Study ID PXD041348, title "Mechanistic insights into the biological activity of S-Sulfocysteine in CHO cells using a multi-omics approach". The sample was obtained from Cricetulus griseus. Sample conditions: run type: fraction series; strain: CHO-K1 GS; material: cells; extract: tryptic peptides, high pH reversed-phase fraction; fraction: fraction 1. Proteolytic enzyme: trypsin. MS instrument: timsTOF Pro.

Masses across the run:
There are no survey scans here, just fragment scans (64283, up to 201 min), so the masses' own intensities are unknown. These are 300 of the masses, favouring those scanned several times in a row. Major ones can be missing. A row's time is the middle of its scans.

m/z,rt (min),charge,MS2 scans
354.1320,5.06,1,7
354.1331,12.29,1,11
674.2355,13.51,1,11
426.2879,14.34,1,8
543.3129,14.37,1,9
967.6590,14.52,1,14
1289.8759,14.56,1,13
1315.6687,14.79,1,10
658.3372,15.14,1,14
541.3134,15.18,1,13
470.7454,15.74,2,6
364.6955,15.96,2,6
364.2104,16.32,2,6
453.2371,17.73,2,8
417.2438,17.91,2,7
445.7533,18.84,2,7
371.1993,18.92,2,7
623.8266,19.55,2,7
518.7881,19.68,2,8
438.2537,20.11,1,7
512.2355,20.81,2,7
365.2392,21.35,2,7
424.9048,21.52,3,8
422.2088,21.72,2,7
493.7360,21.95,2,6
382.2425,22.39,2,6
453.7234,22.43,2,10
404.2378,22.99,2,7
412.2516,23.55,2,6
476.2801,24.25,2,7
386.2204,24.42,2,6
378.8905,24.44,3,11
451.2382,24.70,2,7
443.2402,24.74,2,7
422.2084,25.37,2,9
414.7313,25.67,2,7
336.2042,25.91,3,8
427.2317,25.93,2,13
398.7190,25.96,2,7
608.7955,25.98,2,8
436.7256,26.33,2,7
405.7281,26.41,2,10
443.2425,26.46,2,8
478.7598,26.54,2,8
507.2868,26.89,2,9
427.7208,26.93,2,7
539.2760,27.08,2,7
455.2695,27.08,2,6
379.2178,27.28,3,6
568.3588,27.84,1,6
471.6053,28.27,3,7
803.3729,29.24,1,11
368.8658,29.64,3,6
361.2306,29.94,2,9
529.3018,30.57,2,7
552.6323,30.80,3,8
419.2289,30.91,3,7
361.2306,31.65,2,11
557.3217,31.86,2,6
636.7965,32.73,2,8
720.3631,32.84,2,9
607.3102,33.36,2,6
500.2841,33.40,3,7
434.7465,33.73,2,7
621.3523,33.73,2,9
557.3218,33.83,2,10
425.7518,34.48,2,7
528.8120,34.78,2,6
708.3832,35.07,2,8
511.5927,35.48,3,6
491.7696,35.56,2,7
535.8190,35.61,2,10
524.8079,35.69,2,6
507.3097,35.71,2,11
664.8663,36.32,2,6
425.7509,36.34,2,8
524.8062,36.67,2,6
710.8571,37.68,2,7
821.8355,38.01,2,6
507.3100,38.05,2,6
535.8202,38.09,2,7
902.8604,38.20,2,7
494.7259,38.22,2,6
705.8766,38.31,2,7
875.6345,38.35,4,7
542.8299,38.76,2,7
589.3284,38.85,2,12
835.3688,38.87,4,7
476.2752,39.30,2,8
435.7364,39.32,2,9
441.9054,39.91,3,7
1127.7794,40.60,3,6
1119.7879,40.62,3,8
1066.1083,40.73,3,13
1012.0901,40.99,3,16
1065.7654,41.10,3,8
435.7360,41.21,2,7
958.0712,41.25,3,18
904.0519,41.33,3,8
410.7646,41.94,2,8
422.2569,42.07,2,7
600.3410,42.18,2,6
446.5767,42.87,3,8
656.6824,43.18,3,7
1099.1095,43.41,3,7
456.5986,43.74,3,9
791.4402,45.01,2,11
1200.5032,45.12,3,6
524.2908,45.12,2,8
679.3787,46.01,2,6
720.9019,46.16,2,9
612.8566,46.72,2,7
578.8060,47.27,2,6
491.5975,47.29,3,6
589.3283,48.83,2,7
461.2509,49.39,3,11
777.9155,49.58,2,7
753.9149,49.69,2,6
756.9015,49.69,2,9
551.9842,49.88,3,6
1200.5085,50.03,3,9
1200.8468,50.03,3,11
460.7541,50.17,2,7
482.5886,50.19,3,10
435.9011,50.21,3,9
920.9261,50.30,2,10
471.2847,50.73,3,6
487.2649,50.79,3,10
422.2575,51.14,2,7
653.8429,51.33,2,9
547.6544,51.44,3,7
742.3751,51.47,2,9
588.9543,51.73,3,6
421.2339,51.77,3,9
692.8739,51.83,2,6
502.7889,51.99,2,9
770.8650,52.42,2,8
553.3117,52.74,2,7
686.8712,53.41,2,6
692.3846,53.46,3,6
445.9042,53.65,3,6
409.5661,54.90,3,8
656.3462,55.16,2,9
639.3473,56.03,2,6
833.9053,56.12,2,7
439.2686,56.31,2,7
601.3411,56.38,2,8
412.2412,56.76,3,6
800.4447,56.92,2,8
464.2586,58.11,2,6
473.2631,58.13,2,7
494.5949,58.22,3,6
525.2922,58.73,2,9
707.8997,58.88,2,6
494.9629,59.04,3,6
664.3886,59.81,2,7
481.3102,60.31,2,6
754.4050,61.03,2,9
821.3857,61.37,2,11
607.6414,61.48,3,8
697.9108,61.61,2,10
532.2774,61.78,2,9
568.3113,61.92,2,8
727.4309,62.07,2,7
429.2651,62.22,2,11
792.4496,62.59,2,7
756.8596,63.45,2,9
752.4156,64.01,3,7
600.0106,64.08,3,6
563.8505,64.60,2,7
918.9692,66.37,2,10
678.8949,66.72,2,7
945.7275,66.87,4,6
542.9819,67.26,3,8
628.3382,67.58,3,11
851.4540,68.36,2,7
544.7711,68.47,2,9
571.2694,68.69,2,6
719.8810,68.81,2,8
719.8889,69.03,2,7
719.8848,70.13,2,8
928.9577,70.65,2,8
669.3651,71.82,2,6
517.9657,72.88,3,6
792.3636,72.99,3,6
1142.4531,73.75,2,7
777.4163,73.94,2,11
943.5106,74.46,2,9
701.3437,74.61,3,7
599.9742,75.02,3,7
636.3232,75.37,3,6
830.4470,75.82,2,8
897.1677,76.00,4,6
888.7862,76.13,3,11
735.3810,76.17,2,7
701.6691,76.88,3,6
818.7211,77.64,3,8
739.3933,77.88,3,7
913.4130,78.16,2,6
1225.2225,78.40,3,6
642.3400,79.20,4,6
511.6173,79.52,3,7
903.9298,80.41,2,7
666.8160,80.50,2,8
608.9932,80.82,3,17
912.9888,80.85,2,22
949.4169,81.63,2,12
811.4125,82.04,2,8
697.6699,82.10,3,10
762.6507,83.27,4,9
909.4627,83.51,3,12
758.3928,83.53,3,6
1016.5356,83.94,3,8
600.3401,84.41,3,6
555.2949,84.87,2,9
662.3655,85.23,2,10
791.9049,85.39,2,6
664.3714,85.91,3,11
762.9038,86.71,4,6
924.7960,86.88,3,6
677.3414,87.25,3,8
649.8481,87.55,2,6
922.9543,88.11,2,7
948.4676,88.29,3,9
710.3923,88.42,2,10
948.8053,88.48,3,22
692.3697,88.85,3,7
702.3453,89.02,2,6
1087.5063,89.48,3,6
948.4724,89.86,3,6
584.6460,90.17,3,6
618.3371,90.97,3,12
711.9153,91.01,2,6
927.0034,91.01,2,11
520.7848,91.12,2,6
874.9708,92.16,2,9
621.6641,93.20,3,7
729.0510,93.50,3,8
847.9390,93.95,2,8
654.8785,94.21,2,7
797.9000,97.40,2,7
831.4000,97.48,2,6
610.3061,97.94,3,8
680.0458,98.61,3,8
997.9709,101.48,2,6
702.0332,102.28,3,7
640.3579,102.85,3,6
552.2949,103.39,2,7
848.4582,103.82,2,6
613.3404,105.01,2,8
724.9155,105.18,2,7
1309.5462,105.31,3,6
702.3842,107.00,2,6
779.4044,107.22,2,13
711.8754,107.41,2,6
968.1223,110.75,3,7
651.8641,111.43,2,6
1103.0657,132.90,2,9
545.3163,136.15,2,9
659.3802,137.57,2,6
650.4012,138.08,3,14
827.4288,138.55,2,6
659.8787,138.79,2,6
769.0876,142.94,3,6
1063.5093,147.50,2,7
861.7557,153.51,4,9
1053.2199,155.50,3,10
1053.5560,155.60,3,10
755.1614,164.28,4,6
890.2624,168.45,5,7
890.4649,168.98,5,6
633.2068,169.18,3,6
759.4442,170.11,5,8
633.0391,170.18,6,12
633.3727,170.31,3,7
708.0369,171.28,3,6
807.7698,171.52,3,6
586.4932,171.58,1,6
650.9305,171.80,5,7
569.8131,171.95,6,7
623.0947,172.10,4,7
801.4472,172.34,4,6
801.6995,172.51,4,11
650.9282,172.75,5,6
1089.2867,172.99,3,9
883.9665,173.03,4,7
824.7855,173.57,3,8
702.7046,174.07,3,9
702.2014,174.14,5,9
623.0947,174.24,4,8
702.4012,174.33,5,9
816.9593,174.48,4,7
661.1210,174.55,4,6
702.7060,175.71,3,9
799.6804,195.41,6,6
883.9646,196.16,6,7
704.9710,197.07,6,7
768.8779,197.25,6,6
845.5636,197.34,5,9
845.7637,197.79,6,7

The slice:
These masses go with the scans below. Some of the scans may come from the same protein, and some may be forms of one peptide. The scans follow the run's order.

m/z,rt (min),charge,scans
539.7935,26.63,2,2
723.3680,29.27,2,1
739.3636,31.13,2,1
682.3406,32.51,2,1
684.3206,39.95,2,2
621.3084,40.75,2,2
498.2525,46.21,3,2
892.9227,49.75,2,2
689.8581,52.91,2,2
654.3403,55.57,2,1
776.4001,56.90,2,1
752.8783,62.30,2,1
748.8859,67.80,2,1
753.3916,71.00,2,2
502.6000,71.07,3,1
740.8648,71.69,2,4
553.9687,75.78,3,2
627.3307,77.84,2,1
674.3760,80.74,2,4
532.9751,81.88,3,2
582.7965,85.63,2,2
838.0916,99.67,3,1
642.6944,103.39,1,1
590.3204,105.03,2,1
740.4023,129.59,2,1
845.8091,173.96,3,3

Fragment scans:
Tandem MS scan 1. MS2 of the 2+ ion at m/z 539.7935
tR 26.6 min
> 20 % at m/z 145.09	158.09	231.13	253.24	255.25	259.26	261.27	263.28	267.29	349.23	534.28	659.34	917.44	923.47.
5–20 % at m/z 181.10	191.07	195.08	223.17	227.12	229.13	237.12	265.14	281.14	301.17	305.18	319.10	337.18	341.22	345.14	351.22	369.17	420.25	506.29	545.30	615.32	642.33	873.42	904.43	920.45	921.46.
Suggested sequence: (+304.21)-DNPTTAR
Confidence: 0.75
Other candidates: anything else (prob. 0.25)
Source protein: UDP-N-acetylhexosamine pyrophosphorylase (Uap1, A0A9J7G2E2), if the peptide is right
Assignments: 158.09: y1-NH3; 229.13: y2-NH3; 420.25: b1; 506.29: a2; 534.28: b2; 545.30: y5; 659.34: y6

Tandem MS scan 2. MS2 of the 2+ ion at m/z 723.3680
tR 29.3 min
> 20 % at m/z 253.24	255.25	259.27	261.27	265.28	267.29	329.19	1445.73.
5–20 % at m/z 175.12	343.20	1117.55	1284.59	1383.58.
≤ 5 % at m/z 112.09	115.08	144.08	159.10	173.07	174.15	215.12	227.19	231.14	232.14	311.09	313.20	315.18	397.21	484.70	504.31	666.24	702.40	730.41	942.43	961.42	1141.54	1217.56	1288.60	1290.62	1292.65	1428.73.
Suggested sequence: (+304.21)-AQPEQGSDPGR
Confidence: 0.99
Other candidates: none found
Source protein: protein-lysine 6-oxidase (Loxl1, A0A8C2MFG0)
Assignments: 112.09: imm. R-NH3; 175.12: y1; 215.12: y2-NH3; 232.14: y2; 329.19: y3; 504.31: b2; 730.41: b4; 942.43: y9; 1117.55: b8; 1445.73: prec

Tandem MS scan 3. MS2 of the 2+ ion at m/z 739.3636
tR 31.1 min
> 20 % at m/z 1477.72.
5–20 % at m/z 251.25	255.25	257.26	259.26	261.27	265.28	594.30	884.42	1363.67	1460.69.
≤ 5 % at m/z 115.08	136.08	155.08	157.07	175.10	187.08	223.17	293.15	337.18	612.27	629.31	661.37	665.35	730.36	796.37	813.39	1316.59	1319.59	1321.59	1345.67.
Suggested sequence: (+304.21)-SSDAPSPGGERN
Confidence: 0.90
Other candidates: none found
Source protein: protein-lysine 6-oxidase (Loxl1, A0A8C2MFG0)
Assignments: 594.30: b3; 612.27: y6-NH3; 629.31: y6; 665.35: b4; 730.36: prec-H2O 2+; 796.37: y8-NH3; 813.39: y8; 884.42: y9; 1345.67: b11; 1477.72: prec

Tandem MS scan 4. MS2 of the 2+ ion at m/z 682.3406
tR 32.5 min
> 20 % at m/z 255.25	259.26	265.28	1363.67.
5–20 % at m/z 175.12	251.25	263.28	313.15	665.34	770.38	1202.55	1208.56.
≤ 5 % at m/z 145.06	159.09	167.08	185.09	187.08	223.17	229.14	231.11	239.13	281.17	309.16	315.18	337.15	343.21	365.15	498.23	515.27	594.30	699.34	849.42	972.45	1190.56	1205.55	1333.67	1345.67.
Compared with scan 3, this peptide measures about 114.05 Da lighter. Recurring here: that scan's b3 and b4. Moved by the same mass: that scan's y8 to 699.34 (y7 here), y9 to 770.38 (y8 here).
Suggested sequence: (+304.21)-SSDAPSPGGER
Confidence: 0.90
Other candidates: none found
Source protein: protein-lysine 6-oxidase (Loxl1, A0A8C2MFG0)
Assignments: 175.12: y1; 498.23: y5-NH3; 594.30: b3; 665.34: b4; 699.34: y7; 770.38: y8; 1363.67: prec

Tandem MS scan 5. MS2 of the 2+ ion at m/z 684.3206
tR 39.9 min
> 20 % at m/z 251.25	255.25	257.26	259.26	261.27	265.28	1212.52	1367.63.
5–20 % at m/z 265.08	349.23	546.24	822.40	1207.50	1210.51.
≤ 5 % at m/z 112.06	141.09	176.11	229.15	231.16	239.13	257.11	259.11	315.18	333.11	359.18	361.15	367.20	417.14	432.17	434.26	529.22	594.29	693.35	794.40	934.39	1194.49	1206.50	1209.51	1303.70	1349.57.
Suggested sequence: (+304.21)-EC(+57.02)VEPNC(+57.02)R
Confidence: 0.55
Other candidates: anything else (prob. 0.45)
Source protein: 60S ribosomal protein L36a-like isoform X2 (Rpl36al, A0A9J7G205), if the peptide is right
Assignments: 432.17: y3-NH3; 434.26: b1; 529.22: y4-NH3; 546.24: y4; 594.29: b2; 693.35: b3; 794.40: a4; 822.40: b4; 934.39: y7; 1367.63: prec

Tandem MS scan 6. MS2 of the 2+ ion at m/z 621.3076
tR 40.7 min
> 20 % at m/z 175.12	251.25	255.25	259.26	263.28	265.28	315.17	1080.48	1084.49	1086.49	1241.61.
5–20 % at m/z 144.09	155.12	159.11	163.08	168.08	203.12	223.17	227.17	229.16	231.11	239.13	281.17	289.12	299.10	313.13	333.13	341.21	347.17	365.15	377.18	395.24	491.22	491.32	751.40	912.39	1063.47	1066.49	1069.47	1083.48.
Suggested sequence: (+304.21)-SVMENSDR
Confidence: 0.90
Other candidates: none found
Source protein: Nucleoporin NUP53 (Nup35, G3H8H1)
Assignments: 175.12: y1; 377.18: y3; 491.22: y4; 491.32: b2; 751.40: b4; 1241.61: prec

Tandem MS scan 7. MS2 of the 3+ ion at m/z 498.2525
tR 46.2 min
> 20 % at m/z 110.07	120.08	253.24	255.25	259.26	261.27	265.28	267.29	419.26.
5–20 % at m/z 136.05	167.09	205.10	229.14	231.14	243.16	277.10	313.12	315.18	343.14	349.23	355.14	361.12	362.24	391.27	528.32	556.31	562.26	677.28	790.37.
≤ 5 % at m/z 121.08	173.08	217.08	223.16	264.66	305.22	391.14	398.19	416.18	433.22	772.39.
Suggested sequence: (+304.21)-GGHFIDENGSR
Confidence: 0.80
Other candidates: anything else (prob. 0.20)
Source protein: UDP-N-acetylhexosamine pyrophosphorylase (Uap1, A0A9J7G2E2), if the peptide is right
Assignments: 110.07: imm. H; 120.08: imm. F; 362.24: b1; 391.27: a2; 416.18: y4-NH3; 419.26: b2; 433.22: y4; 528.32: a3; 556.31: b3; 562.26: y5; 677.28: y6; 790.37: y7

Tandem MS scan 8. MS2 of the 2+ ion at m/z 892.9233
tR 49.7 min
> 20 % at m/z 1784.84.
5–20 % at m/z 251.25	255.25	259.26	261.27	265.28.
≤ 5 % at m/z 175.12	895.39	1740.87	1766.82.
Suggested sequence: (+304.21)-C(+57.02)EENTNLQDTTR
Confidence: 0.60
Other candidates: anything else (prob. 0.40)
Source protein: Dedicator of cytokinesis protein 4 (A0A8C2N3E3), if the peptide is right
Assignments: 175.12: y1; 1784.84: prec

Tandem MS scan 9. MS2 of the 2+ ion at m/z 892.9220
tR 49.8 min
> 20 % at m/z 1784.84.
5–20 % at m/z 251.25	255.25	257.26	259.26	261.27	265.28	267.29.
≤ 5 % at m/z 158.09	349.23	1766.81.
Suggested sequence: (+304.21)-C(+57.02)EENTNLQDTTR
Confidence: 0.60
Other candidates: anything else (prob. 0.40)
Source protein: Dedicator of cytokinesis protein 4 (A0A8C2N3E3), if the peptide is right
Assignments: 158.09: y1-NH3; 1784.84: prec

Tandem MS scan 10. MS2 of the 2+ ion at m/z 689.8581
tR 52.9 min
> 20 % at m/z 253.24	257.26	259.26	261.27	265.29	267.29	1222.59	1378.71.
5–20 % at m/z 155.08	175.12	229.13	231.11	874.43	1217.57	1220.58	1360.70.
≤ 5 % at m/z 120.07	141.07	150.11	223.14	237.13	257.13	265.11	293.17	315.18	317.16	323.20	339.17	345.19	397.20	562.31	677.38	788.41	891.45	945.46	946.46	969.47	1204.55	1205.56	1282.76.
Suggested sequence: (+304.21)-EAGPELSSER
Confidence: 0.90
Other candidates: none found
Source protein: Rho guanine nucleotide exchange factor 40 (H671_1g2249, A0A061IP88)
Assignments: 175.12: y1; 562.31: b3; 788.41: b5; 874.43: y8; 945.46: y9; 946.46: y9 isotope; 1378.71: prec

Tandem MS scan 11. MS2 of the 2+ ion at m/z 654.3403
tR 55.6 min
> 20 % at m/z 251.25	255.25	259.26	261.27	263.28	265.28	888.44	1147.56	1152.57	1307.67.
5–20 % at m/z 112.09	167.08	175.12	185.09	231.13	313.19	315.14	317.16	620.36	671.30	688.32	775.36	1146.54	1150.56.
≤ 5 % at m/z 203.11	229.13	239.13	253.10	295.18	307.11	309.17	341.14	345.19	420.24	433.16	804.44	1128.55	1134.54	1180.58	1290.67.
Suggested sequence: (+304.21)-DLSPSEAER
Confidence: 0.90
Other candidates: none found
Source protein: Adenosylhomocysteinase (Ahcyl2, A0A9J7F3V4)
Assignments: 112.09: imm. R-NH3; 175.12: y1; 420.24: b1; 620.36: b3; 671.30: y6-NH3; 688.32: y6; 775.36: y7; 804.44: b5; 888.44: y8; 1307.67: prec

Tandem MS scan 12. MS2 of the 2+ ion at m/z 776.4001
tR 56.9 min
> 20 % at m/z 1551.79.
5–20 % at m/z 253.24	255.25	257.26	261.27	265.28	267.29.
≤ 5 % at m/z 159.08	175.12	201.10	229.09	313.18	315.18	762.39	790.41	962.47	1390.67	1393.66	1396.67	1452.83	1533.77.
Suggested sequence: (+304.21)-GSPTDAEASGLSR
Confidence: 0.90
Other candidates: none found
Source protein: Rho guanine nucleotide exchange factor 40 (H671_1g2249, A0A061IP88)
Assignments: 175.12: y1; 762.39: b5; 790.41: y8; 962.47: b7; 1551.79: prec

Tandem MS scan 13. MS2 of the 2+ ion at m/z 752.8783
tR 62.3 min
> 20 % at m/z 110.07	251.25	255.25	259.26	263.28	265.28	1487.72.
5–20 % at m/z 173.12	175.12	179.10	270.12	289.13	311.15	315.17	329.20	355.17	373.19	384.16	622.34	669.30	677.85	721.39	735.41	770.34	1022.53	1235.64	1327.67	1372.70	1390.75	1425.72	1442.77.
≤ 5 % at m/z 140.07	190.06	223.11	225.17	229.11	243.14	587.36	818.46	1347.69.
Suggested sequence: (+304.21)-SETITADVNHN
Confidence: 0.99
Other candidates: none found
Source protein: UDP-N-acetylhexosamine pyrophosphorylase (Uap1, A0A9J7G2E2)
Assignments: 110.07: imm. H; 270.12: y2; 384.16: y3; 622.34: b3; 669.30: y6; 677.85: b10-H2O 2+; 735.41: b4; 770.34: y7; 818.46: b5-H2O; 1022.53: b7; 1235.64: b9; 1372.70: b10

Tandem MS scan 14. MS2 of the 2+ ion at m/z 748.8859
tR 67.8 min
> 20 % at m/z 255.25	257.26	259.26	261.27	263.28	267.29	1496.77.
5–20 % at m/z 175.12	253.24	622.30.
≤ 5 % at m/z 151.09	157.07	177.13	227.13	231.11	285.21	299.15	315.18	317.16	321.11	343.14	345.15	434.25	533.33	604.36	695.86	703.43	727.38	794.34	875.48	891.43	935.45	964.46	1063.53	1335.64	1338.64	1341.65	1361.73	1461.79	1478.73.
Suggested sequence: (+304.21)-EVAVGDSTGMAR
Confidence: 0.90
Other candidates: none found
Source protein: protein-lysine 6-oxidase (Loxl1, A0A8C2MFG0)
Assignments: 175.12: y1; 434.25: b1; 533.33: b2; 604.36: b3; 622.30: y6; 703.43: b4; 794.34: y8; 875.48: b6; 964.46: y10; 1063.53: y11; 1496.77: prec

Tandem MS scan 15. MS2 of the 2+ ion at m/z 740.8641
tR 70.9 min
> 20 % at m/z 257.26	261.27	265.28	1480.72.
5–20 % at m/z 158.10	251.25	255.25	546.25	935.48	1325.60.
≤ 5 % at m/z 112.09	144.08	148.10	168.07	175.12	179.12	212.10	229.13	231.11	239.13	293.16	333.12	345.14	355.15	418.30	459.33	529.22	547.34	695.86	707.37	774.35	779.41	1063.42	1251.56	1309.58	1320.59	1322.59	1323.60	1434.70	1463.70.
Suggested sequence: (+304.21)-LEC(+57.02)VEPNC(+57.02)R
Confidence: 0.90
Other candidates: none found
Source protein: 60S ribosomal protein L36a-like isoform X2 (Rpl36al, A0A9J7G205)
Assignments: 112.09: imm. R-NH3; 175.12: y1; 418.30: b1; 529.22: y4-NH3; 546.25: y4; 547.34: b2; 707.37: b3; 774.35: y6; 935.48: b5; 1063.42: y8; 1480.72: prec

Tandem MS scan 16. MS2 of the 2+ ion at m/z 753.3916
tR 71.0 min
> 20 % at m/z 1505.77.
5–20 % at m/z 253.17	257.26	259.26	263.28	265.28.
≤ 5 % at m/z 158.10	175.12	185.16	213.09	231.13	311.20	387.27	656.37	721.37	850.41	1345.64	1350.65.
Suggested sequence: (+304.21)-AESEEGPDVLR
Confidence: 0.90
Other candidates: none found
Source protein: Protein transport protein SEC23 (Sec23b, A0A3L7HE66)
Assignments: 158.10: y1-NH3; 175.12: y1; 387.27: y3; 656.37: y6; 721.37: b4; 850.41: b5; 1505.77: prec

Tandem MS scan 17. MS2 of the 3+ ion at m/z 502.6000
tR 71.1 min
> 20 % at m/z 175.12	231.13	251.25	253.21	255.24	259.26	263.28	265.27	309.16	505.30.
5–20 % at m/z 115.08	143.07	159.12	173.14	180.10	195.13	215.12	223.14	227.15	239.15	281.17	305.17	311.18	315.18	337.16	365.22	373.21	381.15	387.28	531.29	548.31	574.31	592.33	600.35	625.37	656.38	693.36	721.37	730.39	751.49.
The same neutral mass as scan 16, in a different charge state and at about the same time. Shared peaks include that scan's b4, y1, y3 and y6.
Suggested sequence: (+304.21)-AESEEGPDVLR
Confidence: 0.90
Other candidates: none found
Source protein: Protein transport protein SEC23 (Sec23b, A0A3L7HE66)
Assignments: 175.12: y1; 387.28: y3; 505.30: b2; 574.31: b3-H2O; 592.33: b3; 656.38: y6; 721.37: b4

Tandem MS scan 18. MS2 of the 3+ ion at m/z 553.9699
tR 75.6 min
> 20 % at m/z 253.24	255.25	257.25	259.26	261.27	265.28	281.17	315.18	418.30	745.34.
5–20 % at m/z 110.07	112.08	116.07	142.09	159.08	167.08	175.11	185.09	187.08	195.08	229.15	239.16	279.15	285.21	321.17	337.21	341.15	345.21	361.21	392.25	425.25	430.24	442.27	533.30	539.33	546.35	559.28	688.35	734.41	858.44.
Suggested sequence: (+304.21)-IQQQLGEEASPR
Confidence: 0.90
Other candidates: none found
Source protein: Rho guanine nucleotide exchange factor 40 (H671_1g2249, A0A061IP88)
Assignments: 112.08: imm. R-NH3; 418.30: b1; 430.24: y4; 546.35: b2; 559.28: y5; 745.34: y7; 858.44: y8

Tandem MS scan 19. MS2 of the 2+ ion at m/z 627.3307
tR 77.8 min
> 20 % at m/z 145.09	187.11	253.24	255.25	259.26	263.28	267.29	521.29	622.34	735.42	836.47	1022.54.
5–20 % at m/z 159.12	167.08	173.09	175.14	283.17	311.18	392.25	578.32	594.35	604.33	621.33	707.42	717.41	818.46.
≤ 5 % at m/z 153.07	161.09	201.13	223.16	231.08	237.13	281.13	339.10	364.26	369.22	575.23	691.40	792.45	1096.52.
Compared with scan 13, the neutral mass is about 251.10 Da lighter. Shared peaks include that scan's b3, b4 and b7.
Suggested sequence: (+304.21)-SETITADVN
Confidence: 0.98
Other candidates: none found
Source protein: UDP-N-acetylhexosamine pyrophosphorylase (Uap1, A0A9J7G2E2)
Assignments: 392.25: b1; 521.29: b2; 594.35: a3; 604.33: b3-H2O; 622.34: b3; 717.41: b4-H2O; 735.42: b4; 818.46: b5-H2O; 836.47: b5; 1022.54: b7

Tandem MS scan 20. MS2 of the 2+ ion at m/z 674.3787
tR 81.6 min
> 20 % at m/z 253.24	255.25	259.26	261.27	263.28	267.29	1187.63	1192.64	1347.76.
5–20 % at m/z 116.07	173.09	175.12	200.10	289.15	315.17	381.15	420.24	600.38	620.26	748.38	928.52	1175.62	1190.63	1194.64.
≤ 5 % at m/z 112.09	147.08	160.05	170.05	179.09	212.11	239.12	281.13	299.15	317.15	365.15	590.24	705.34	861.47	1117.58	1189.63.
Suggested sequence: (+304.21)-DAQEILQAR
Confidence: 0.60
Other candidates: anything else (prob. 0.40)
Source protein: Protein transport protein SEC23 (Sec23b, A0A3L7HE66), if the peptide is right
Assignments: 112.09: imm. R-NH3; 175.12: y1; 420.24: b1; 600.38: y5; 748.38: b4; 861.47: b5; 928.52: y8; 1347.76: prec

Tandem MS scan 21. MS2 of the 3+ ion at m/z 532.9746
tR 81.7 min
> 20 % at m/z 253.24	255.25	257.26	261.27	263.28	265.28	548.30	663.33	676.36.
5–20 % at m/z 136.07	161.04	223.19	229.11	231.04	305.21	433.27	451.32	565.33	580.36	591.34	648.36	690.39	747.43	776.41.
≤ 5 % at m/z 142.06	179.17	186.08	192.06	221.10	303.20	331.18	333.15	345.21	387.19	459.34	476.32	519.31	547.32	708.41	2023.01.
Suggested sequence: (+304.21)-QDDIIQEK(+304.21)
Confidence: 0.99
Other candidates: none found
Source protein: OTU domain-containing protein 7B (H671_1g3057, A0A061IP47)
Assignments: 305.21: whole tag; 433.27: b1; 451.32: y1; 548.30: b2; 580.36: y2; 663.33: b3; 776.41: b4

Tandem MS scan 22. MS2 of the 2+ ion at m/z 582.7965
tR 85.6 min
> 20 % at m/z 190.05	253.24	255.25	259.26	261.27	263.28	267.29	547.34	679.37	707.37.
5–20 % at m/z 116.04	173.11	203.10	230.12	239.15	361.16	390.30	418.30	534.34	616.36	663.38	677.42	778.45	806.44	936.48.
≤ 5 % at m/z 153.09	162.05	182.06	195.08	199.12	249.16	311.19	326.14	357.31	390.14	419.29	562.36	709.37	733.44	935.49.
Relative to scan 15, the neutral mass is about 316.14 Da lighter. The peaks in common include that scan's b1, b2, b3 and b5. Moved by the same mass: that scan's y4 to 230.12 (y2 here).
Suggested sequence: (+304.21)-LEC(+57.02)VEPN
Confidence: 0.95
Other candidates: none found
Source protein: 60S ribosomal protein L36a-like isoform X2 (Rpl36al, A0A9J7G205)
Assignments: 230.12: y2; 390.30: a1; 418.30: b1; 547.34: b2; 679.37: a3; 707.37: b3; 778.45: a4; 806.44: b4; 935.49: b5

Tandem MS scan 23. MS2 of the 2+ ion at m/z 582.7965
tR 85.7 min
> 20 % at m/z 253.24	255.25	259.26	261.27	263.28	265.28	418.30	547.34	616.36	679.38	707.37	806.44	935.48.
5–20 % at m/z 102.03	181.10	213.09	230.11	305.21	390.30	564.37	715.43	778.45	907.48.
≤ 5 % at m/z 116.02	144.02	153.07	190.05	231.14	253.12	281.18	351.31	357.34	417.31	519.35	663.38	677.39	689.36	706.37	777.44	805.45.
The same precursor as scan 22 and at about the same time. Recurring here: scan 22's b1, b2, b3, b4, b5 and y2.
Suggested sequence: (+304.21)-LEC(+57.02)VEPN
Confidence: 0.95
Other candidates: none found
Source protein: 60S ribosomal protein L36a-like isoform X2 (Rpl36al, A0A9J7G205)
Assignments: 213.09: y2-NH3; 230.11: y2; 390.30: a1; 418.30: b1; 519.35: a2; 547.34: b2; 679.38: a3; 689.36: b3-H2O; 707.37: b3; 778.45: a4; 806.44: b4; 935.48: b5

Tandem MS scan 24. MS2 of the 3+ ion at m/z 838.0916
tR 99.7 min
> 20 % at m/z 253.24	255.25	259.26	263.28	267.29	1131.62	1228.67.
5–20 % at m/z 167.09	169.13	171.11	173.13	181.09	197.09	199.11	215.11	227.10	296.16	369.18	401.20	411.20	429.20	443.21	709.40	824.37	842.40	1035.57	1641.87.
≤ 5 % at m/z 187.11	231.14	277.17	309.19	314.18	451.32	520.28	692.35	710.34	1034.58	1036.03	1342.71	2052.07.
Suggested sequence: (+42.01)-ATVEPETTPTTNPPPVEEEK(+304.21)
Confidence: 0.90
Other candidates: none found
Source protein: Uncharacterized protein (A0A8C2LAQ7)
Assignments: 187.11: a2; 197.09: b2-H2O; 199.11: internal TP; 227.10: internal EP; 296.16: b3-H2O; 314.18: b3; 401.20: internal TTPT; 429.20: internal PETT; 443.21: b4; 451.32: y1; 520.28: internal PPPVE; 709.40: y3; 1034.58: y6; 1131.62: y7; 1228.67: y8; 1342.71: y9; 1641.87: y12

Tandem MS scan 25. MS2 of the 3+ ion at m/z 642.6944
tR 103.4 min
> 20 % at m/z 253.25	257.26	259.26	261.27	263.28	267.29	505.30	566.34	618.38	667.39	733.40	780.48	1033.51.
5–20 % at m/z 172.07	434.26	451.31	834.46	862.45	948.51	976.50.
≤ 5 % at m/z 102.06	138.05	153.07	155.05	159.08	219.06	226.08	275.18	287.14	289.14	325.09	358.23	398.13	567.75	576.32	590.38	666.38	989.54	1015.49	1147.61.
Suggested sequence: (+304.21)-EALDENGIITDK(+304.21)
Confidence: 0.99
Other candidates: none found
Source protein: Lymphokine-activated killer T-cell-originated protein kinase (Pbk, G3HNI7)
Assignments: 434.26: b1; 451.31: y1; 505.30: b2; 566.34: y2; 590.38: a3; 618.38: b3; 667.39: y3; 733.40: b4; 780.48: y4; 834.46: a5; 862.45: b5; 976.50: b6; 1015.49: b7-H2O; 1033.51: b7

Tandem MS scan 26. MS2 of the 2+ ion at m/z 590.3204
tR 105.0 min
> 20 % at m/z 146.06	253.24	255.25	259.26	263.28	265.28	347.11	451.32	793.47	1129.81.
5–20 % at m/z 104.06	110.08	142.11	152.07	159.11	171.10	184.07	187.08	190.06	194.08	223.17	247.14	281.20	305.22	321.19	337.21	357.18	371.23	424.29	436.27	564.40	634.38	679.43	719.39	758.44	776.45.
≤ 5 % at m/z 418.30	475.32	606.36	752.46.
Suggested sequence: (+42.01)-MNVNDLK(+304.21)
Confidence: 0.90
Other candidates: none found
Source protein: UDP-N-acetylhexosamine pyrophosphorylase (Uap1, A0A9J7G2E2)
Assignments: 146.06: a1; 451.32: y1; 564.40: y2; 679.43: y3; 776.45: y4-NH3; 793.47: y4

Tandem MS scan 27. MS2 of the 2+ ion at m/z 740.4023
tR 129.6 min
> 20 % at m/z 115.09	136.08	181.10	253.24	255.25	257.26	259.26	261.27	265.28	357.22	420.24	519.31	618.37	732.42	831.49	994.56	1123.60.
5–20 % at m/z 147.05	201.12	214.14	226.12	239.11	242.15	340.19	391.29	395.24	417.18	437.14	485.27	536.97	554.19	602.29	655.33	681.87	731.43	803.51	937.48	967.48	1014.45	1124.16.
Suggested sequence: (+304.21)-DVVNVYEPQL
Confidence: 0.99
Other candidates: none found
Source protein: UDP-N-acetylhexosamine pyrophosphorylase (Uap1, A0A9J7G2E2)
Assignments: 136.08: imm. Y; 242.15: y2-H2O; 340.19: y3-NH3; 357.22: y3; 420.24: b1; 519.31: b2; 618.37: b3; 732.42: b4; 831.49: b5; 994.56: b6; 1123.60: b7

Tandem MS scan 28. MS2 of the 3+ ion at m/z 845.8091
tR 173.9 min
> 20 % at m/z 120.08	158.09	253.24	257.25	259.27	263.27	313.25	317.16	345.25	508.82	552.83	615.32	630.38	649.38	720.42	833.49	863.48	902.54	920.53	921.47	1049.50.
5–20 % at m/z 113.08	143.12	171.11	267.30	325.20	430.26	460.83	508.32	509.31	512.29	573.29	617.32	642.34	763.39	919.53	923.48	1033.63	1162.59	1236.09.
Suggested sequence: (+304.21)-STGVALSIAVGLLEGTFPNTGAR
Confidence: 0.90
Other candidates: none found
Source protein: Protein transport protein SEC23 (Sec23b, A0A3L7HE66)
Assignments: 120.08: imm. F; 143.12: internal VA-CO; 158.09: y1-NH3; 171.11: internal VA; 573.29: y11-NH3 2+; 615.32: y6; 649.38: b4; 720.42: b5; 833.49: b6; 902.54: b7-H2O; 920.53: b7; 1033.63: b8; 1049.50: y10; 1162.59: y11

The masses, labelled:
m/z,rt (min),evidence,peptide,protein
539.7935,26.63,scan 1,(+304.21)-DNPTTAR (uncertain),"Uap1, if the peptide is right"
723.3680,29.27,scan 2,(+304.21)-AQPEQGSDPGR,Loxl1
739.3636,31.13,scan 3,(+304.21)-SSDAPSPGGERN,Loxl1
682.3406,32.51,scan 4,(+304.21)-SSDAPSPGGER,Loxl1
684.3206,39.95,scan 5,(+304.21)-EC(+57.02)VEPNC(+57.02)R (uncertain),"Rpl36al, if the peptide is right"
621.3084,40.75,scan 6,(+304.21)-SVMENSDR,Nup35
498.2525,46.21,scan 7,(+304.21)-GGHFIDENGSR (uncertain),"Uap1, if the peptide is right"
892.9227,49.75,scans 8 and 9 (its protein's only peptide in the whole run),(+304.21)-C(+57.02)EENTNLQDTTR (uncertain),"Dedicator of cytokinesis protein 4 (A0A8C2N3E3), if the peptide is right (rests on one peptide)"
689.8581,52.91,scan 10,(+304.21)-EAGPELSSER,Rho guanine nucleotide exchange factor 40 (A0A061IP88)
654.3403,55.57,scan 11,(+304.21)-DLSPSEAER,Ahcyl2
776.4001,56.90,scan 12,(+304.21)-GSPTDAEASGLSR,Rho guanine nucleotide exchange factor 40 (A0A061IP88)
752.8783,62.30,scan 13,(+304.21)-SETITADVNHN,Uap1
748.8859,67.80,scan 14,(+304.21)-EVAVGDSTGMAR,Loxl1
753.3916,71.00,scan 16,(+304.21)-AESEEGPDVLR,Sec23b
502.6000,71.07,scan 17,(+304.21)-AESEEGPDVLR,Sec23b
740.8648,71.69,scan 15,(+304.21)-LEC(+57.02)VEPNC(+57.02)R,Rpl36al
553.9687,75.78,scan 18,(+304.21)-IQQQLGEEASPR,Rho guanine nucleotide exchange factor 40 (A0A061IP88)
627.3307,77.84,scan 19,(+304.21)-SETITADVN,Uap1
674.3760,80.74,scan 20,(+304.21)-DAQEILQAR (uncertain),"Sec23b, if the peptide is right"
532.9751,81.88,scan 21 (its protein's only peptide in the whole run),(+304.21)-QDDIIQEK(+304.21),OTU domain-containing protein 7B (A0A061IP47) (rests on one peptide)
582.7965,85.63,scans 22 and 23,(+304.21)-LEC(+57.02)VEPN,Rpl36al
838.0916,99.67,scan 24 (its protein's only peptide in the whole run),(+42.01)-ATVEPETTPTTNPPPVEEEK(+304.21),Uncharacterized protein (A0A8C2LAQ7) (rests on one peptide)
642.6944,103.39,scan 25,(+304.21)-EALDENGIITDK(+304.21),Pbk
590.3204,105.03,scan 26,(+42.01)-MNVNDLK(+304.21),Uap1
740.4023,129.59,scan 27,(+304.21)-DVVNVYEPQL,Uap1
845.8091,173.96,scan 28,(+304.21)-STGVALSIAVGLLEGTFPNTGAR,Sec23b

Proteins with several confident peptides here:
- Scans 2, 3, 4 and 14: 4 peptides of protein-lysine 6-oxidase (Loxl1, A0A8C2MFG0). These scans cover residues 28-38, 130-141 and 368-379 of its 606 residues.
- Scans 10, 12 and 18: 3 peptides of Rho guanine nucleotide exchange factor 40 (H671_1g2249, A0A061IP88). These scans cover residues 255-267, 948-959 and 1220-1229 of its 1522 residues.
- Scans 13, 19, 26 and 27: 4 peptides of UDP-N-acetylhexosamine pyrophosphorylase (Uap1, A0A9J7G2E2). These scans cover residues 46-52, 385-394 and 505-515 of its 567 residues. Scans 1 and 7 may belong here too.
- Scans 15, 22 and 23: 2 peptides of 60S ribosomal protein L36a-like isoform X2 (Rpl36al, A0A9J7G205). These scans cover residues 218-226 of its 254 residues. Scan 5 may belong here too.
- Scans 16, 17 and 28: 2 peptides of Protein transport protein SEC23 (Sec23b, A0A3L7HE66). These scans cover residues 265-287 and 536-546 of its 767 residues. Scan 20 may belong here too.